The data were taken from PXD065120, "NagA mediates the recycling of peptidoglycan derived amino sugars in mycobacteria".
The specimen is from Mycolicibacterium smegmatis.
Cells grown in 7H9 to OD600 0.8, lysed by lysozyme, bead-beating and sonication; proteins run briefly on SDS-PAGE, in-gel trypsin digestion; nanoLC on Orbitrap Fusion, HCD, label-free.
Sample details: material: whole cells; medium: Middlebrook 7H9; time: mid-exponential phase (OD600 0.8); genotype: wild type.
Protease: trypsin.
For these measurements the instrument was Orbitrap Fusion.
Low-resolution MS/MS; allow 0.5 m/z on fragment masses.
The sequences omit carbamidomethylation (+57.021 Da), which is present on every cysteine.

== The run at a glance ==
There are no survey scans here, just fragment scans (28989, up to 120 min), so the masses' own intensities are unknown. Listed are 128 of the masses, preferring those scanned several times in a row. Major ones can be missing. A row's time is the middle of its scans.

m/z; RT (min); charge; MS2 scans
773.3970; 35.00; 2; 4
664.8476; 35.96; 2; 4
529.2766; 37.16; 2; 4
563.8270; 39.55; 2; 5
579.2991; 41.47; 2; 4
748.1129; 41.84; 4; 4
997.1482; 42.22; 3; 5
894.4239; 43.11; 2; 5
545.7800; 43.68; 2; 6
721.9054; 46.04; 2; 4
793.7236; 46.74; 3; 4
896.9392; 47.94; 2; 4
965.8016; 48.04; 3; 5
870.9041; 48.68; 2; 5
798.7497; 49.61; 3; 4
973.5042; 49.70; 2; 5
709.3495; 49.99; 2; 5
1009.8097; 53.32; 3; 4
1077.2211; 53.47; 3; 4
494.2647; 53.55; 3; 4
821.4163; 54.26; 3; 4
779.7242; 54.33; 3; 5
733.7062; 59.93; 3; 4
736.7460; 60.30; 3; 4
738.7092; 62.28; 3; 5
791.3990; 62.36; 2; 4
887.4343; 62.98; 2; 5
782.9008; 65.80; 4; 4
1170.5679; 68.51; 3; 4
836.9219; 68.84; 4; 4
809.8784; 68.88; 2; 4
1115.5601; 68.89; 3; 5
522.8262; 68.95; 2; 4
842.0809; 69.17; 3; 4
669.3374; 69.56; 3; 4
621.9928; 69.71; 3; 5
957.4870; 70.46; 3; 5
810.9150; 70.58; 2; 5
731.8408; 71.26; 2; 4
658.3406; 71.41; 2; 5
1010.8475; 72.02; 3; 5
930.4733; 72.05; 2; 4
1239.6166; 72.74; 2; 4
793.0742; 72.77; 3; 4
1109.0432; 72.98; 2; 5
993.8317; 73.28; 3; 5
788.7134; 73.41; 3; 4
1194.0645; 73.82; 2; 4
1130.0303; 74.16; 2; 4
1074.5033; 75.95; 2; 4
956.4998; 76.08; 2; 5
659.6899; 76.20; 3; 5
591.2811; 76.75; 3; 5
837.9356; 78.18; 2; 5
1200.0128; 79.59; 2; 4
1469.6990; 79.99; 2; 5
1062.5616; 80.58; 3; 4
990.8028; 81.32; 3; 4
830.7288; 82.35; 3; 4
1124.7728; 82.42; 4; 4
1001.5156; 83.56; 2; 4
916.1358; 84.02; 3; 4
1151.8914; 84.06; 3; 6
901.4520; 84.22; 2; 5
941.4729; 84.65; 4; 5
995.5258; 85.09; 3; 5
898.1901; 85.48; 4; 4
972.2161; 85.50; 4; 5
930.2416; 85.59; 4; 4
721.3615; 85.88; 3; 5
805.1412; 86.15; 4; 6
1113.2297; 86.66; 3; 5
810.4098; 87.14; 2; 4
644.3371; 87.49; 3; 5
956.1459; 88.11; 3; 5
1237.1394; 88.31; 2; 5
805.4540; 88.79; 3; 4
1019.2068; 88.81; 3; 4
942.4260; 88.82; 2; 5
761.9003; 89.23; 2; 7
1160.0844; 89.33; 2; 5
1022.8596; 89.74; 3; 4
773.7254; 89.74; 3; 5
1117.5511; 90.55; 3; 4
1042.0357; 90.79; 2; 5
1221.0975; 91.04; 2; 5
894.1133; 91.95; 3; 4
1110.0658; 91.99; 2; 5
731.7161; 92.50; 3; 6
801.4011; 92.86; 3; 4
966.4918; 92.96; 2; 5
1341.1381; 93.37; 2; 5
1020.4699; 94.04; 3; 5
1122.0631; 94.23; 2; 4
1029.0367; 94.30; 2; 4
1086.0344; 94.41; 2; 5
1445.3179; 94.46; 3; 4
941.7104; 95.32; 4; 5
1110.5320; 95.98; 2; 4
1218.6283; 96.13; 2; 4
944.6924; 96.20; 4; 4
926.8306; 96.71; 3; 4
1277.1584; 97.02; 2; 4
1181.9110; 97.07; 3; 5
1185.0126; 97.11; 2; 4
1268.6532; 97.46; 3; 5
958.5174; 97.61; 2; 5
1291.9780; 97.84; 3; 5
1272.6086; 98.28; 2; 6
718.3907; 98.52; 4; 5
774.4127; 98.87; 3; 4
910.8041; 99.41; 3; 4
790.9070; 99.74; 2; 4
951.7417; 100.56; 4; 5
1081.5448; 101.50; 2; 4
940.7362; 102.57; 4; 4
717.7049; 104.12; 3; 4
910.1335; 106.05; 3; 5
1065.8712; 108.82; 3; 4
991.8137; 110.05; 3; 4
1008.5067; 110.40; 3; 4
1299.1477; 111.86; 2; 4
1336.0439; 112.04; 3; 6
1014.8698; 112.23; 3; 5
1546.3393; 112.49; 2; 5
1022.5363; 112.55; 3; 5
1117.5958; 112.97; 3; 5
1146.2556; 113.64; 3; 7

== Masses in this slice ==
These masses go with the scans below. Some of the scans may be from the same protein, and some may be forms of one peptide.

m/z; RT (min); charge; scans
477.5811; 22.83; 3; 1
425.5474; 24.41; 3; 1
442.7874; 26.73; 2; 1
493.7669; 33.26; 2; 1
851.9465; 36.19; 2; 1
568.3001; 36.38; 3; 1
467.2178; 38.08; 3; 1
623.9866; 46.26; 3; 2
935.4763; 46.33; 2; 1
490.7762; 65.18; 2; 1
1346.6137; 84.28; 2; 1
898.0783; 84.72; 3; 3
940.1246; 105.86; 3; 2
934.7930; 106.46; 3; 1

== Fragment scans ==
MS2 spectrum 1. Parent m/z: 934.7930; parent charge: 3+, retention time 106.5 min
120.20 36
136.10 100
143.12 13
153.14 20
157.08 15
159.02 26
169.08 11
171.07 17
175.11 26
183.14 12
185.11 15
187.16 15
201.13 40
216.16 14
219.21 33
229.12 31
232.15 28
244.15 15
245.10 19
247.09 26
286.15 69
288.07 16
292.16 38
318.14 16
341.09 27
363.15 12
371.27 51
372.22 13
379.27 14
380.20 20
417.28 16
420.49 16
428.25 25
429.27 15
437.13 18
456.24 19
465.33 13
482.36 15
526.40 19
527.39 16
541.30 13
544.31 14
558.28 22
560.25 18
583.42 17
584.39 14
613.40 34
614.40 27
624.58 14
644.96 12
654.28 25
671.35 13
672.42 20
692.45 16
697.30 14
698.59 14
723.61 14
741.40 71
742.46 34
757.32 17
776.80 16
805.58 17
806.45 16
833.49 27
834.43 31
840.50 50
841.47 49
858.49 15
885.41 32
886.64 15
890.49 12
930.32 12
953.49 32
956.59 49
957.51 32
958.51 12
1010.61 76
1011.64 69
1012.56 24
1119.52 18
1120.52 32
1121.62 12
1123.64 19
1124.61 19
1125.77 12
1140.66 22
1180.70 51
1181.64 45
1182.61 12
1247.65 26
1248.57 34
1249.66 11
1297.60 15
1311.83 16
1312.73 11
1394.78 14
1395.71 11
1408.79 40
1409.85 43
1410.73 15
Suggested sequence: VFAMHNGQAYQFPMGLGLVSQFFGR
Confidence: confident, 99%
Source protein: UDP-galactopyranose mutase (glf, I7GAR6)
Labelled peaks:
ion	m/z
Y immonium	136.10
y9	1010.61
y6	741.40
y6^2	371.27
y11	1180.70
y7	840.50
b9	956.59
y11 M+1	1181.64
y13 M+1	1409.85
y13	1408.79
F immonium	120.20
y6 M+1	742.46
a2	219.21
y8	953.49
b8	885.41
b9 M+1	957.51
y2	232.15
b2	247.09
b11	1247.65
y1	175.11
y5	654.28
a5	558.28
y10	1123.64
y4	526.40
b10	1119.52
b7	757.32
y12	1311.83
b3	318.14
y3	379.27
b11^2	624.58
b12	1394.78
y12 M+1	1312.73
b12 M+1	1395.71

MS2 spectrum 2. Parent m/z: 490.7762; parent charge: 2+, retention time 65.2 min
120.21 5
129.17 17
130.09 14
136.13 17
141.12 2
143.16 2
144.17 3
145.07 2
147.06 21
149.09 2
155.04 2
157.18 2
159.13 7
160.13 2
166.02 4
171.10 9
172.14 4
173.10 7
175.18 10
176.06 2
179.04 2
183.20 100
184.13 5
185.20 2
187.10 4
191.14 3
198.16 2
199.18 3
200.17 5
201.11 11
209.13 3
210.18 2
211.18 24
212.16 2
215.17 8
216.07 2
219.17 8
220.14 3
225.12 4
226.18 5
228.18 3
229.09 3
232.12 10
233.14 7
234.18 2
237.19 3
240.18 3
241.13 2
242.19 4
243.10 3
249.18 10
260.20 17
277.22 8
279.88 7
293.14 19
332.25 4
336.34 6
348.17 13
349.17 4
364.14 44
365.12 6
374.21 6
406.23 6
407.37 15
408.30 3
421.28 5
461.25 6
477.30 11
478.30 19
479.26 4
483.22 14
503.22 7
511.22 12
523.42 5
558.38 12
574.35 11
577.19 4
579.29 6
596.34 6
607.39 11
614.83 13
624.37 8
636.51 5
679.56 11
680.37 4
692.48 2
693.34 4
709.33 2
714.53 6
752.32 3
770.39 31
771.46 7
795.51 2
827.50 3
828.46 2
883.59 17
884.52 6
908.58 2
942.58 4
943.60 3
Suggested sequence: PLYEAFIK
Confidence: confident, 99%
Source protein: UDP-galactopyranose mutase (glf, I7GAR6)
Labelled peaks:
ion	m/z
a2	183.20
y6	770.39
b2	211.18
y1	147.06
y4	478.30
y1-18	129.17
Y immonium	136.13
y7	883.59
y2	260.20
y3	407.37
b5	574.35
y5	607.39
y6 M+1	771.46
b4	503.22
b3	374.21
y7 M+1	884.52
F immonium	120.21
y4 M+1	479.26
y2-18	242.19
y3 M+1	408.30

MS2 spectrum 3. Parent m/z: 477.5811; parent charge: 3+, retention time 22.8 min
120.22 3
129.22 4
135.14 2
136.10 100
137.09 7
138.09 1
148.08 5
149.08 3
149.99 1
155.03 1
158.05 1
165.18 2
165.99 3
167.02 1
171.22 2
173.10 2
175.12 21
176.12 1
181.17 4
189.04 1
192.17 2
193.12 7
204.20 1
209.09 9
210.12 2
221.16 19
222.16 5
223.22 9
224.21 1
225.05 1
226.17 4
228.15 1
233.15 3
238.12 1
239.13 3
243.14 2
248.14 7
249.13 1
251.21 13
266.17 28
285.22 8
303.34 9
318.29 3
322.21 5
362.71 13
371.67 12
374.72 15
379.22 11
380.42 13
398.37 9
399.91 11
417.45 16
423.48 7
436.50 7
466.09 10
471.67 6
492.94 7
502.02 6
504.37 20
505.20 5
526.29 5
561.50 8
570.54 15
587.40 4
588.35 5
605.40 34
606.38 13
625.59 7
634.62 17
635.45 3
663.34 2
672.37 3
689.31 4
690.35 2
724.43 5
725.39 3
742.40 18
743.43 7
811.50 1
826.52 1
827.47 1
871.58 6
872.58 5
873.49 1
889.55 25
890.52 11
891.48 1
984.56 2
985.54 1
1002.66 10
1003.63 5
Suggested sequence: YGAHLFHTSNKR
Confidence: confident, 99%
Source protein: UDP-galactopyranose mutase (glf, I7GAR6)
Labelled peaks:
ion	m/z
Y immonium	136.10
y5	605.40
y7	889.55
y1	175.12
y4	504.37
b2	221.16
y6	742.40
y11^2	634.62
y9^2	570.54
y5 M+1	606.38
y6^2	371.67
y7 M+1	890.52
y8	1002.66
y2	303.34
a2	193.12
y6 M+1	743.43
y8^2	502.02
y4 M+1	505.20
y8 M+1	1003.63
y5-17	588.35
y6-18	724.43
y5-18	587.40
b6	689.31
F immonium	120.22
y8-18	984.56
b6 M+1	690.35
y8-18 M+1	985.54

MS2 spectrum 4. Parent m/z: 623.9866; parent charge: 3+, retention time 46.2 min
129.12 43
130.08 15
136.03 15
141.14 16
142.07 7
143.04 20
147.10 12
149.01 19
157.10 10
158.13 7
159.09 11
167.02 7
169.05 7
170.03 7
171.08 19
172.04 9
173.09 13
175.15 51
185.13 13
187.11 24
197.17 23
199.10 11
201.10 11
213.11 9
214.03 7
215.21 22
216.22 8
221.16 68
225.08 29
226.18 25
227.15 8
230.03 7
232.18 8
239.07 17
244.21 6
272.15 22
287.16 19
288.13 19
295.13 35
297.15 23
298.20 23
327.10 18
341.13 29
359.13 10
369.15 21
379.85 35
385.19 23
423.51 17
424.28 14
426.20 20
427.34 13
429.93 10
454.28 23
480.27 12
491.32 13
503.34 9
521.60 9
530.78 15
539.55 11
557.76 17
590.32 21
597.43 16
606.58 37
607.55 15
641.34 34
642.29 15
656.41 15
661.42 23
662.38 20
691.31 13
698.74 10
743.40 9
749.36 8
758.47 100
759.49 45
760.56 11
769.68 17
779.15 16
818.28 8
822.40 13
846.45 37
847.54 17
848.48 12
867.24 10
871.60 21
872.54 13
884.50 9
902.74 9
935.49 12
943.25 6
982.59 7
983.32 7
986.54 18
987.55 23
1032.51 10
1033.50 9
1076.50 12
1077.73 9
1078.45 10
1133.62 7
Suggested sequence: QWQTDPKDLPASNITR
Confidence: confident, 99%
Source protein: UDP-galactopyranose mutase (glf, I7GAR6)
Labelled peaks:
ion	m/z
y7	758.47
y1	175.15
y7 M+1	759.49
y11^2	606.58
y7^2	379.85
b2-18	297.15
y6	661.42
y5	590.32
y8 or y15^2	871.60
b3-17	426.20
a2	287.16
y9	986.54
y10^2	557.76
W immonium	159.09
y1-18	157.10
y4	503.34
b7	884.50
b8-17	982.59

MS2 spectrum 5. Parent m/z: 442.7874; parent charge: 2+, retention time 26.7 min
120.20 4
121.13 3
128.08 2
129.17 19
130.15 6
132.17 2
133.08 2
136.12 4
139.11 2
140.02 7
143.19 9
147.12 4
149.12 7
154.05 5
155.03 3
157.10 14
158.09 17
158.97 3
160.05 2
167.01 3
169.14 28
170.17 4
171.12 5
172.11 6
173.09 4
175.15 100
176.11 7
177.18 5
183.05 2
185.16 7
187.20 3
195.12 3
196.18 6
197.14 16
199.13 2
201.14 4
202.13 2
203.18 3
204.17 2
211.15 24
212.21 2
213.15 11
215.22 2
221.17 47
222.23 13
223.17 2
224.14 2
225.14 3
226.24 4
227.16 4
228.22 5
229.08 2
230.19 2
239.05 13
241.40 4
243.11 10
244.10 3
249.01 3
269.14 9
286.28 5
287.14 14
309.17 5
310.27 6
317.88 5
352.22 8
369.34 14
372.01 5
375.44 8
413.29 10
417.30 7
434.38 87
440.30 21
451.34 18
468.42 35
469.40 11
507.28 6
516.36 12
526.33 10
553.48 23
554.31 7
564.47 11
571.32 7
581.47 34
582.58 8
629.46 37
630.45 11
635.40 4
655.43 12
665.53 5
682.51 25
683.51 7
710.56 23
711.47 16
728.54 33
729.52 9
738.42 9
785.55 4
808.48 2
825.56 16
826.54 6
Suggested sequence: RVLVIER
Confidence: leaning, 65%
Other candidates: RVLVLER, doubtful, 30%
Leucine and isoleucine cannot be told apart here.
Source protein: UDP-galactopyranose mutase (glf, I7GAR6)
Labelled peaks (best match):
ion	m/z
y1	175.15
y5	629.46
b4	468.42
b5	581.47
y6	728.54
a6	682.51
a5	553.48
b6	710.56
a1	129.17
b4-17	451.34
b3	369.34
y1-18	157.10
y4	516.36
b5-17	564.47
b4 M+1	469.40
y5 M+1	630.45
y6 M+1	729.52
b5 M+1	582.58
b3-17	352.22
y3	417.30
a2	228.22

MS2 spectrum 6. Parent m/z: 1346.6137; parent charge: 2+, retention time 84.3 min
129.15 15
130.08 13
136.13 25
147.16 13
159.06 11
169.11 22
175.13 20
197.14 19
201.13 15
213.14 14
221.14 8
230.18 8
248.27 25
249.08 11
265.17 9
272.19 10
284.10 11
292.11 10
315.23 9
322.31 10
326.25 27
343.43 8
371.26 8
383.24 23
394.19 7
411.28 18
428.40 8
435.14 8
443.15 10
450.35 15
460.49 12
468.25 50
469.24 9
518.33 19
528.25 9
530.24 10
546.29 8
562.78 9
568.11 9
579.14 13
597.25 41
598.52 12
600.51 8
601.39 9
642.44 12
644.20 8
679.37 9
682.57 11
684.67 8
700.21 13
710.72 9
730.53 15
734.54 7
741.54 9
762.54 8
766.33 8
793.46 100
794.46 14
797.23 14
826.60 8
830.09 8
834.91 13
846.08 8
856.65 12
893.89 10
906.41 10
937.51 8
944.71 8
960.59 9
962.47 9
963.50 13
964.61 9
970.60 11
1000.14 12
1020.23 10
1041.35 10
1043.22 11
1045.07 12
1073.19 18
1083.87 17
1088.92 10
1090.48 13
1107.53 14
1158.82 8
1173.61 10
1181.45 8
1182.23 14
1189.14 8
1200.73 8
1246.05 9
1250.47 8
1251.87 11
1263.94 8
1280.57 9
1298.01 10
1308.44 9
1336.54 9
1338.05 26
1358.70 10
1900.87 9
Suggested sequence: YTFDNRYFNDTYEGLPVEGYTK
Confidence: confident, 99%
Source protein: UDP-galactopyranose mutase (glf, I7GAR6)
Labelled peaks:
ion	m/z
y7	793.46
y4	468.25
y5	597.25
y2	248.27
y3	411.28
y1-18	129.15
y7 M+1	794.46
b8	1107.53
b8-17	1090.48
y9	963.50
y1	147.16
y8	906.41
b2	265.17
b10	1336.54
y4 M+1	469.24
b7	960.59
y9 M+1	964.61
y2-18	230.18

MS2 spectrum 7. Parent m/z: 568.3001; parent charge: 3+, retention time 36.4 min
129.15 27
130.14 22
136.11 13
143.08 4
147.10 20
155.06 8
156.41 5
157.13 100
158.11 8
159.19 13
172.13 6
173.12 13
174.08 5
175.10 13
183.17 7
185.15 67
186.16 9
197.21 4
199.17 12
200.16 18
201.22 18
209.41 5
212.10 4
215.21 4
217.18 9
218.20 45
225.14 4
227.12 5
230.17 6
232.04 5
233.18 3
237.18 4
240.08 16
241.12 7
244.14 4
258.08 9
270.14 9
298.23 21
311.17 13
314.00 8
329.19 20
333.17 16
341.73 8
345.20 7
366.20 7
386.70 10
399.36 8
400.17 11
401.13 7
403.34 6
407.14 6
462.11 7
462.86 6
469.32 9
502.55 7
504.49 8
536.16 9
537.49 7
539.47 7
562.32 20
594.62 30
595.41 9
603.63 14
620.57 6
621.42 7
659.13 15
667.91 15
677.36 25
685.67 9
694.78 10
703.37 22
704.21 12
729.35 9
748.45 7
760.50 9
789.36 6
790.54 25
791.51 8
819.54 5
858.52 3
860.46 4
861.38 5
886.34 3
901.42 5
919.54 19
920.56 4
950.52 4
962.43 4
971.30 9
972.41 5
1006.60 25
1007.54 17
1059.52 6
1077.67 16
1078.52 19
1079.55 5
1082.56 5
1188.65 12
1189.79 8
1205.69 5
Suggested sequence: ALIAEQASEIDTKDAK
Confidence: confident, 99%
Source protein: UDP-galactopyranose mutase (glf, I7GAR6)
Labelled peaks:
ion	m/z
a2	157.13
b2	185.15
y2	218.20
y1-18	129.15
y9	1006.60
y6	677.36
y7	790.54
y13^2	703.37
b3	298.23
y1	147.10
y5	562.32
y8	919.54
y2-18	200.16
y9 M+1	1007.54
y10	1077.67
y3	333.17
y12^2	667.91
y11^2	603.63
y13^3	469.32
a3	270.14
y7 M+1	791.51
y10^2	539.47
y10-18	1059.52
y11	1205.69
y8 M+1	920.56

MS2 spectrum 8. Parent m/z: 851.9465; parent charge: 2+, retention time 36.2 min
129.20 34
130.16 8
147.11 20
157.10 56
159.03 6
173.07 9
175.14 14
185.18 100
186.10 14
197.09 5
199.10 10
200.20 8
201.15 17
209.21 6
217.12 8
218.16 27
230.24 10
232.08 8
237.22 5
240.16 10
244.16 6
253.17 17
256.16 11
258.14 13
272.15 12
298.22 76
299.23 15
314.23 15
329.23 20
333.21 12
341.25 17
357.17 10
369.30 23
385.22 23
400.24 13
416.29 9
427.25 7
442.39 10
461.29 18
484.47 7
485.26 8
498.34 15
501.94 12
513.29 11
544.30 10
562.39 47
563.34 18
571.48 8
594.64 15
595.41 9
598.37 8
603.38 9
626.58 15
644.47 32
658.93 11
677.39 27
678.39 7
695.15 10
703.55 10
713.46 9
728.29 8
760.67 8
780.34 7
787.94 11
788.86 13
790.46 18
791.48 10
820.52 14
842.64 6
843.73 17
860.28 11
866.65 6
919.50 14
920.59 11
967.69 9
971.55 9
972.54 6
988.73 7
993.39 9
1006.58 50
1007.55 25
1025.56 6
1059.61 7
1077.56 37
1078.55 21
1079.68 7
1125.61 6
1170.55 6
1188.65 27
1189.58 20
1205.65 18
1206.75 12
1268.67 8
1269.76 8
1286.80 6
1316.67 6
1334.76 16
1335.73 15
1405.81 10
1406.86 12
Same neutral mass as scan 7, in a different charge state and at about the same time. The peaks in common include scan 7's y6, y7, y8, y9, y10, y11, y11^2 and y13^2.
Suggested sequence: ALIAEQASEIDTKDAK
Confidence: confident, 99%
Source protein: UDP-galactopyranose mutase (glf, I7GAR6)
Labelled peaks:
ion	m/z
b2	185.18
b3	298.22
a2	157.10
y9	1006.58
y5	562.39
y10	1077.56
y1-18	129.20
y2	218.16
y6	677.39
y11-17	1188.65
y9 M+1	1007.55
b4	369.30
y10 M+1	1078.55
y11-17 M+1	1189.58
y1	147.11
y4	461.29
y5 M+1	563.34
y7	790.46
y11	1205.65
y2-17	201.15
a4	341.25
y12	1334.76
b5	498.34
y12 M+1	1335.73
y8	919.50
y11 M+1	1206.75
y3	333.21
y13^2	703.55
y5-18	544.30
y7 M+1	791.48
y13	1405.81
y11^2	603.38
a6	598.37
y10-18	1059.61
y6 M+1	678.39
y12-18	1316.67

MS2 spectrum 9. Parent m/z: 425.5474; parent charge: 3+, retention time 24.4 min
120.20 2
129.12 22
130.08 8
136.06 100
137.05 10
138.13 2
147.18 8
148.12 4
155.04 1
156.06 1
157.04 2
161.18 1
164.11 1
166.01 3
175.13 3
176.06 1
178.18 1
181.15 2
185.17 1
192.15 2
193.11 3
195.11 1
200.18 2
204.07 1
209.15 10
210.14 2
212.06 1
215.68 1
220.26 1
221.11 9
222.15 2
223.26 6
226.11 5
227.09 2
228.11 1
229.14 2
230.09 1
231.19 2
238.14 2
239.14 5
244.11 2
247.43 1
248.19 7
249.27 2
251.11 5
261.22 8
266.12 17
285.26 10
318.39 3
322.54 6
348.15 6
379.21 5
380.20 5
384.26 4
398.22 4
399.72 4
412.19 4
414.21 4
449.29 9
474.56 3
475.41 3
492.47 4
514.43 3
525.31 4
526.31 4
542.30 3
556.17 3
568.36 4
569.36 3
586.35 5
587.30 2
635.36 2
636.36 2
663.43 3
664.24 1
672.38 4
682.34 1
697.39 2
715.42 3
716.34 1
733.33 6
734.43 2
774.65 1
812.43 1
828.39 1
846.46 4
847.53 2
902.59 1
Against scan 3, this peptide measures about 156.10 Da lighter. Shared peaks include that scan's b2. Shifted by that mass: scan 3's y2 to 147.18 (y1 here), y4 to 348.15 (y3 here), y5 to 449.29 (y4 here), y6 to 586.35 (y5 here), y7 to 733.33 (y6 here).
Suggested sequence: YGAHLFHTSNK
Confidence: confident, 99%
Source protein: UDP-galactopyranose mutase (glf, I7GAR6)
Labelled peaks:
ion	m/z
Y immonium	136.06
y1-18	129.12
b2	221.11
y4	449.29
y2	261.22
y1	147.18
y3	348.15
y6	733.33
y5	586.35
y5-18	568.36
y8^2	492.47
y7	846.46
a2	193.11
b5	542.30
y6-18	715.42
y5 M+1	587.30
F immonium	120.20
y6 M+1	734.43
y7 M+1	847.53
y6-18 M+1	716.34

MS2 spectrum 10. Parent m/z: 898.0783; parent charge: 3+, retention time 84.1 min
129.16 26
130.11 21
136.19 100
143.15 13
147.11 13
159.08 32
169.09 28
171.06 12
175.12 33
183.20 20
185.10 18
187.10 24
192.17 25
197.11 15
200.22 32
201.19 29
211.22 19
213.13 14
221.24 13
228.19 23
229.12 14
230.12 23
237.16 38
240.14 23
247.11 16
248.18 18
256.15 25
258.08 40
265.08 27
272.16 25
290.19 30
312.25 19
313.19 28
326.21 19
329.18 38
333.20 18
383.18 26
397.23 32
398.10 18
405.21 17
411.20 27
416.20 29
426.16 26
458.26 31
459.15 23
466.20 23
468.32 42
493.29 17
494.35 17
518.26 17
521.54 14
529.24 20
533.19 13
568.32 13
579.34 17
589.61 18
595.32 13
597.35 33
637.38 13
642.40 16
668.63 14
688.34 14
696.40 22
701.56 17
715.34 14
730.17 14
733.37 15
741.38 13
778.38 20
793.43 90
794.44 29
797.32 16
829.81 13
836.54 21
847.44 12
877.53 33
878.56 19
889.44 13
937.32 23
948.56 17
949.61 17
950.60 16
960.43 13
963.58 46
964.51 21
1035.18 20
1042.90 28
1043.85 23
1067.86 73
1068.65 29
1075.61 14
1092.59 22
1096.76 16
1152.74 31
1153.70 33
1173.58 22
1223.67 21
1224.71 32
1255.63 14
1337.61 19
Same neutral mass as scan 6, in a different charge state and at about the same time. The peaks in common include scan 6's b7, y1, y2, y3, y4, y5, y7 and y9.
Suggested sequence: YTFDNRYFNDTYEGLPVEGYTK
Confidence: confident, 99%
Source protein: UDP-galactopyranose mutase (glf, I7GAR6)
Labelled peaks:
ion	m/z
Y immonium	136.19
y7	793.43
y9	963.58
y4	468.32
a2	237.16
y5	597.35
y7^2	397.23
y7 M+1	794.44
b2	265.08
y3	411.20
y1-18	129.16
y10	1092.59
y6	696.40
y9 M+1	964.51
y2	248.18
y5-18	579.34
y16^2	948.56
b6	797.32
b2-18	247.11
y11	1255.63
y1	147.11
b7	960.43

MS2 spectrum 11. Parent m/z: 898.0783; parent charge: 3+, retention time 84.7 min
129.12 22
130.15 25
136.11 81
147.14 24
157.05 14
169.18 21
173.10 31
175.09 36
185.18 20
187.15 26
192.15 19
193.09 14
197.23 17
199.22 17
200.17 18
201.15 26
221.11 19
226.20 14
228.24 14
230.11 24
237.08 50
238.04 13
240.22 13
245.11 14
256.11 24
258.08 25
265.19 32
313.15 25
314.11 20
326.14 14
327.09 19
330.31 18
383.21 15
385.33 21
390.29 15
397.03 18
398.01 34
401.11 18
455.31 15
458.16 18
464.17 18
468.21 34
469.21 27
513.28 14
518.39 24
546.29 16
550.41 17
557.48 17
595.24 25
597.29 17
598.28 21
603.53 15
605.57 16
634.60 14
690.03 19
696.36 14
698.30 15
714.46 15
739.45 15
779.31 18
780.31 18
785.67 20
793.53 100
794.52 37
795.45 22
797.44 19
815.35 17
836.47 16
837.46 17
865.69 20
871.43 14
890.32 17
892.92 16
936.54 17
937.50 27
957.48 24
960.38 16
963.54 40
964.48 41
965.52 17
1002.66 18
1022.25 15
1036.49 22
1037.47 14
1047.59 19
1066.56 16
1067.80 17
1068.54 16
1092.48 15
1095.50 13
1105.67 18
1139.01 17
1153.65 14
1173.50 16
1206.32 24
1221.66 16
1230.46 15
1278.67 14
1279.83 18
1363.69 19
Same precursor as scan 10. Shared peaks include that scan's b6, b7, y1, y4, y5, y6, y9 and y10.
Suggested sequence: YTFDNRYFNDTYEGLPVEGYTK
Confidence: confident, 99%
Source protein: UDP-galactopyranose mutase (glf, I7GAR6)
Labelled peaks:
ion	m/z
y7 or y14^2	793.53
Y immonium	136.11
a2	237.08
y9	963.54
y4	468.21
b2	265.19
y1-17	130.15
y1	147.14
y1-18	129.12
b6	797.44
b6-17	780.31
y5	597.29
b7	960.38
y10	1092.48
y6	696.36

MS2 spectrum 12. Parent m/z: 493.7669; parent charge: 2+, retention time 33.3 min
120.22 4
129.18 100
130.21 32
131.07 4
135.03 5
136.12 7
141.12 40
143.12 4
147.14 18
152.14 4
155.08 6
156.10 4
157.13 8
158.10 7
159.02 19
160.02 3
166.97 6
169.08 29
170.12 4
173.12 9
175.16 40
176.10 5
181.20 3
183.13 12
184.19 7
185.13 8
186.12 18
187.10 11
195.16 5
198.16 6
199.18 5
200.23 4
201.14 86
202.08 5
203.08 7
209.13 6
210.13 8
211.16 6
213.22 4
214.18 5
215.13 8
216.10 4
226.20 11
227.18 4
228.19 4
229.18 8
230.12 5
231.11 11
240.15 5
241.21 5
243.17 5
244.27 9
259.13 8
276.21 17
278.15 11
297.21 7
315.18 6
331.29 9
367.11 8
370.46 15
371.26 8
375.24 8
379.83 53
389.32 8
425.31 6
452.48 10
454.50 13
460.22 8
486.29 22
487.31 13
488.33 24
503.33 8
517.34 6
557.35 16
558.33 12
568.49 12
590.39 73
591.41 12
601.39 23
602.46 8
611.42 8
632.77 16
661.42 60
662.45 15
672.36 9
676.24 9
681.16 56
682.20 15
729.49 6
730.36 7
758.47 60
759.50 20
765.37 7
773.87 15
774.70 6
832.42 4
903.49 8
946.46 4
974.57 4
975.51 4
Compared with scan 4, this peptide measures about 883.42 Da lighter. The peaks in common include scan 4's y1, y4, y5, y6, y7 and y7^2.
Suggested sequence: DLPASNITR
Confidence: confident, 99%
Source protein: UDP-galactopyranose mutase (glf, I7GAR6)
Labelled peaks:
ion	m/z
a2	201.14
y5	590.39
y7	758.47
y6	661.42
y7^2	379.83
y1	175.16
y4-17	486.29
y7 M+1	759.50
y2	276.21
y6 M+1	662.45
y5 M+1	591.41
y6^2	331.29
b2	229.18
y3	389.32
y4	503.33
y1-18	157.13

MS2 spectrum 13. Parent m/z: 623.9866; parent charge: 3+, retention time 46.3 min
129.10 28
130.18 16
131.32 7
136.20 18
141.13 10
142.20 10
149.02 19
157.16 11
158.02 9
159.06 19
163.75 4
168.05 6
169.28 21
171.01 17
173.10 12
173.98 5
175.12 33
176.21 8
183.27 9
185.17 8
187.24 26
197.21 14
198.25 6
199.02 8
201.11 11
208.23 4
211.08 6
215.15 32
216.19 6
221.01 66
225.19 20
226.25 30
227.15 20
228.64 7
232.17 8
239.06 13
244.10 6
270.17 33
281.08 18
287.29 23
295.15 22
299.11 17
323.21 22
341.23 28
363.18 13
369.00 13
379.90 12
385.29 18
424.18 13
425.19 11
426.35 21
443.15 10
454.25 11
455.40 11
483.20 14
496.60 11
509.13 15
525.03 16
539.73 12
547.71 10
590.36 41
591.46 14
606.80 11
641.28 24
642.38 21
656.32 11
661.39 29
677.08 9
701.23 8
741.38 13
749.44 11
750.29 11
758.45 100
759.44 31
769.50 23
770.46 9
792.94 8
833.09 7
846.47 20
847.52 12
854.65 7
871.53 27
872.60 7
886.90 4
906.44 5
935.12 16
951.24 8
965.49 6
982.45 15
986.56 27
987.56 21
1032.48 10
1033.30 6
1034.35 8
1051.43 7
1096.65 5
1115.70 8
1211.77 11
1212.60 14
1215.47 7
The same precursor as scan 4 and at about the same time. The peaks in common include that scan's y1, y5, y6, y7, y7^2 and y9.
Suggested sequence: QWQTDPKDLPASNITR
Confidence: confident, 99%
Source protein: UDP-galactopyranose mutase (glf, I7GAR6)
Labelled peaks:
ion	m/z
y7	758.45
y5	590.36
y1	175.12
y7 M+1	759.44
y6	661.39
y9	986.56
y8	871.53
b5-18 or b11^2	641.28
y9 M+1	987.56
W immonium	159.06
y5 M+1	591.46
b13^2 or y7-17	741.38
y7^2	379.90
y11	1211.77
y1-18	157.16
b3 or y12^3	443.15
y8 M+1	872.60
y10-18	1096.65

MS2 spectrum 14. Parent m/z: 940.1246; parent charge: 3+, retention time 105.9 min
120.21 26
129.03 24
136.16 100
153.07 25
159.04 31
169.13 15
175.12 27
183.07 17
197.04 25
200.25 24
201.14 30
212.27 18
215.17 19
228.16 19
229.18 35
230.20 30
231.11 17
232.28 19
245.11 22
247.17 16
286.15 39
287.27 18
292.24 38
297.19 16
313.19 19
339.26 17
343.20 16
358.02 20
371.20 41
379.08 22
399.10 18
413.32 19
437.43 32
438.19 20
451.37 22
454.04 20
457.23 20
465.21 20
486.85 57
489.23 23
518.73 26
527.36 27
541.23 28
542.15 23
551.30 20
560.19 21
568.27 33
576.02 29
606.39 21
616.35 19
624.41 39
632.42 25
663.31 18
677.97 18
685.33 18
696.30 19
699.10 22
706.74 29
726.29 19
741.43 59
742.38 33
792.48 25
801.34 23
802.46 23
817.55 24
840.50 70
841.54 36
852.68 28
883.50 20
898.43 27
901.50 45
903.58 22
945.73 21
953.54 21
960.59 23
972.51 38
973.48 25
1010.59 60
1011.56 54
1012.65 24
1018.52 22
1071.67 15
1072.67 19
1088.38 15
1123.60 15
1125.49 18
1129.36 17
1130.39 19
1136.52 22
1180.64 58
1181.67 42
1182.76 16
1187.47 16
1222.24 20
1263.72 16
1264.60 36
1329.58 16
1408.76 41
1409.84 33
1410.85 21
Against scan 1, the neutral mass is about 15.99 Da heavier. Shared peaks include scan 1's y6, y6^2, y7, y8, y9, y10, y11 and y13. Shifted by that mass, divided by the ion's charge: scan 1's b8 to 901.50, b9 to 972.51, b11 to 1263.72, b11^2 to 632.42.
Suggested sequence: VFAM(+15.99)HNGQAYQFPMGLGLVSQFFGR
Confidence: confident, 99%
Source protein: UDP-galactopyranose mutase (glf, I7GAR6)
Labelled peaks:
ion	m/z
Y immonium	136.16
y7	840.50
y9	1010.59
y6	741.43
y11	1180.64
b9^2	486.85
b8	901.50
y11 M+1	1181.67
y13	1408.76
y6^2	371.20
b9	972.51
y7 M+1	841.54
b2-18	229.18
b10^2	568.27
y13 M+1	1409.84
y6 M+1	742.38
y1	175.12
F immonium	120.21
b9 M+1	973.48
b11^2	632.42
b8^2	451.37
y8	953.54
b4	465.21
y2	232.28
y2-17	215.17
b11	1263.72
b2	247.17
y10	1123.60

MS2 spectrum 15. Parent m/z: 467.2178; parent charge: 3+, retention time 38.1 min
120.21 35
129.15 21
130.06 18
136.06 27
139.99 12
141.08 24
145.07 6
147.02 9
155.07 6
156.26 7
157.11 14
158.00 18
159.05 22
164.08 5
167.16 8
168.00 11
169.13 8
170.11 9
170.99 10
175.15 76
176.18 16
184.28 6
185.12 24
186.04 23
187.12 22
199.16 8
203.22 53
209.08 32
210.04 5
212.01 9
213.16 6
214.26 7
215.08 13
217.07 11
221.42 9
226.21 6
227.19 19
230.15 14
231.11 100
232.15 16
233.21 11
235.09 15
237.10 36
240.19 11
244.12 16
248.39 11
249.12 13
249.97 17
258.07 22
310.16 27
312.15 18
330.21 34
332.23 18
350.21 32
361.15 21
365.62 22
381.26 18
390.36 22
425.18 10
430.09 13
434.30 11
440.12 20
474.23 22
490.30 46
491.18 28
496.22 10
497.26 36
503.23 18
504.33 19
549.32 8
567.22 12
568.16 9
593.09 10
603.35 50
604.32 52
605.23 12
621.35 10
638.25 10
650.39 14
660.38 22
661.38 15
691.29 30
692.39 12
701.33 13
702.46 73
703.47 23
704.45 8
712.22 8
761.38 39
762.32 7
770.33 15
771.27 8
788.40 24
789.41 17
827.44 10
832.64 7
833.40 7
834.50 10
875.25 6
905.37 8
Suggested sequence: QFTDFTGYQHR
Confidence: confident, 98%
Source protein: UDP-galactopyranose mutase (glf, I7GAR6)
Labelled peaks:
ion	m/z
y1	175.15
b10-18^2	604.32
y4	603.35
y6	761.38
F immonium	120.21
Y immonium	136.06
y5	660.38
b4-18	474.23
y3	440.12
y6^2	381.26
y2	312.15
y6 M+1	762.32

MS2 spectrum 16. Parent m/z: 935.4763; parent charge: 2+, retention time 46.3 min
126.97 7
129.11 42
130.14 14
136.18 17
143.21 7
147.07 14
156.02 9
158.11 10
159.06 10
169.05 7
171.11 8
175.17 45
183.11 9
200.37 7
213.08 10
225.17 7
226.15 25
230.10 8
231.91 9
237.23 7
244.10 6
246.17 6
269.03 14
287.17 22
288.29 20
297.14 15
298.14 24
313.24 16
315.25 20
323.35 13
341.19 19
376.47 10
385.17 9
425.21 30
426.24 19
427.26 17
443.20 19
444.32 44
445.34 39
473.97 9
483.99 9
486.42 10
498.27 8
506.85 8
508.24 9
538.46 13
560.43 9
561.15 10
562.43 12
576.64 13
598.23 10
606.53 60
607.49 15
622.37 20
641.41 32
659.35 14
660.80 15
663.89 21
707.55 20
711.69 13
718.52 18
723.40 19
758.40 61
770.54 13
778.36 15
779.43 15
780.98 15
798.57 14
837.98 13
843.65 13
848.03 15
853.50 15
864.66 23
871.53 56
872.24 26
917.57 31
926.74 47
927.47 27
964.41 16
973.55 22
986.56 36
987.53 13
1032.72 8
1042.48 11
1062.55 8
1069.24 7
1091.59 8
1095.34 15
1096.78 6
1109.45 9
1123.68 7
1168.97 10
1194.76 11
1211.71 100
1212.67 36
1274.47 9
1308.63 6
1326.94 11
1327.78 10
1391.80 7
The same neutral mass as scan 4, at another charge and at about the same time. Shared peaks include that scan's y1, y7, y9 and y11^2.
Suggested sequence: QWQTDPKDLPASNITR
Confidence: confident, 99%
Source protein: UDP-galactopyranose mutase (glf, I7GAR6)
Labelled peaks:
ion	m/z
y11	1211.71
y7	758.40
y11^2	606.53
y8	871.53
precursor-18^2	926.74
y1	175.17
y11 M+1	1212.67
y9	986.56
b3-18	425.21
b2-17	298.14
a2	287.17
y12^2	663.89
b2	315.25
b3	443.20
b2-18	297.14
y8-18	853.50
b5	659.35
y9 M+1	987.53
W immonium	159.06
y1-17	158.11
y12-18	1308.63
y10-18	1096.78

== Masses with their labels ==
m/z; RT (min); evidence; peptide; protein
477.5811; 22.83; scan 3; YGAHLFHTSNKR; glf
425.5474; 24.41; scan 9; YGAHLFHTSNK; glf
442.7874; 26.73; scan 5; RVLVIER (I or L uncertain); glf
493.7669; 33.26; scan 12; DLPASNITR; glf
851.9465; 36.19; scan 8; ALIAEQASEIDTKDAK; glf
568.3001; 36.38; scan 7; ALIAEQASEIDTKDAK; glf
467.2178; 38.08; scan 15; QFTDFTGYQHR; glf
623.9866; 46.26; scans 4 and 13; QWQTDPKDLPASNITR; glf
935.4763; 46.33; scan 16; QWQTDPKDLPASNITR; glf
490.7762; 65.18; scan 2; PLYEAFIK; glf
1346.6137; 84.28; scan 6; YTFDNRYFNDTYEGLPVEGYTK; glf
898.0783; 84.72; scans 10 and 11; YTFDNRYFNDTYEGLPVEGYTK; glf
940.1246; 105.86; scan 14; VFAM(+15.99)HNGQAYQFPMGLGLVSQFFGR; glf
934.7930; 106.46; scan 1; VFAMHNGQAYQFPMGLGLVSQFFGR; glf

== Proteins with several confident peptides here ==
- Scans 1, 2, 3, 4, 5, 6, 7, 8, 9, 10, 11, 12, 13, 14, 15 and 16: 10 peptides of UDP-galactopyranose mutase (glf, I7GAR6). These scans cover residues 42-48, 71-82, 89-124, 133-148, 161-168, 174-189 and 194-215 of its 412 residues.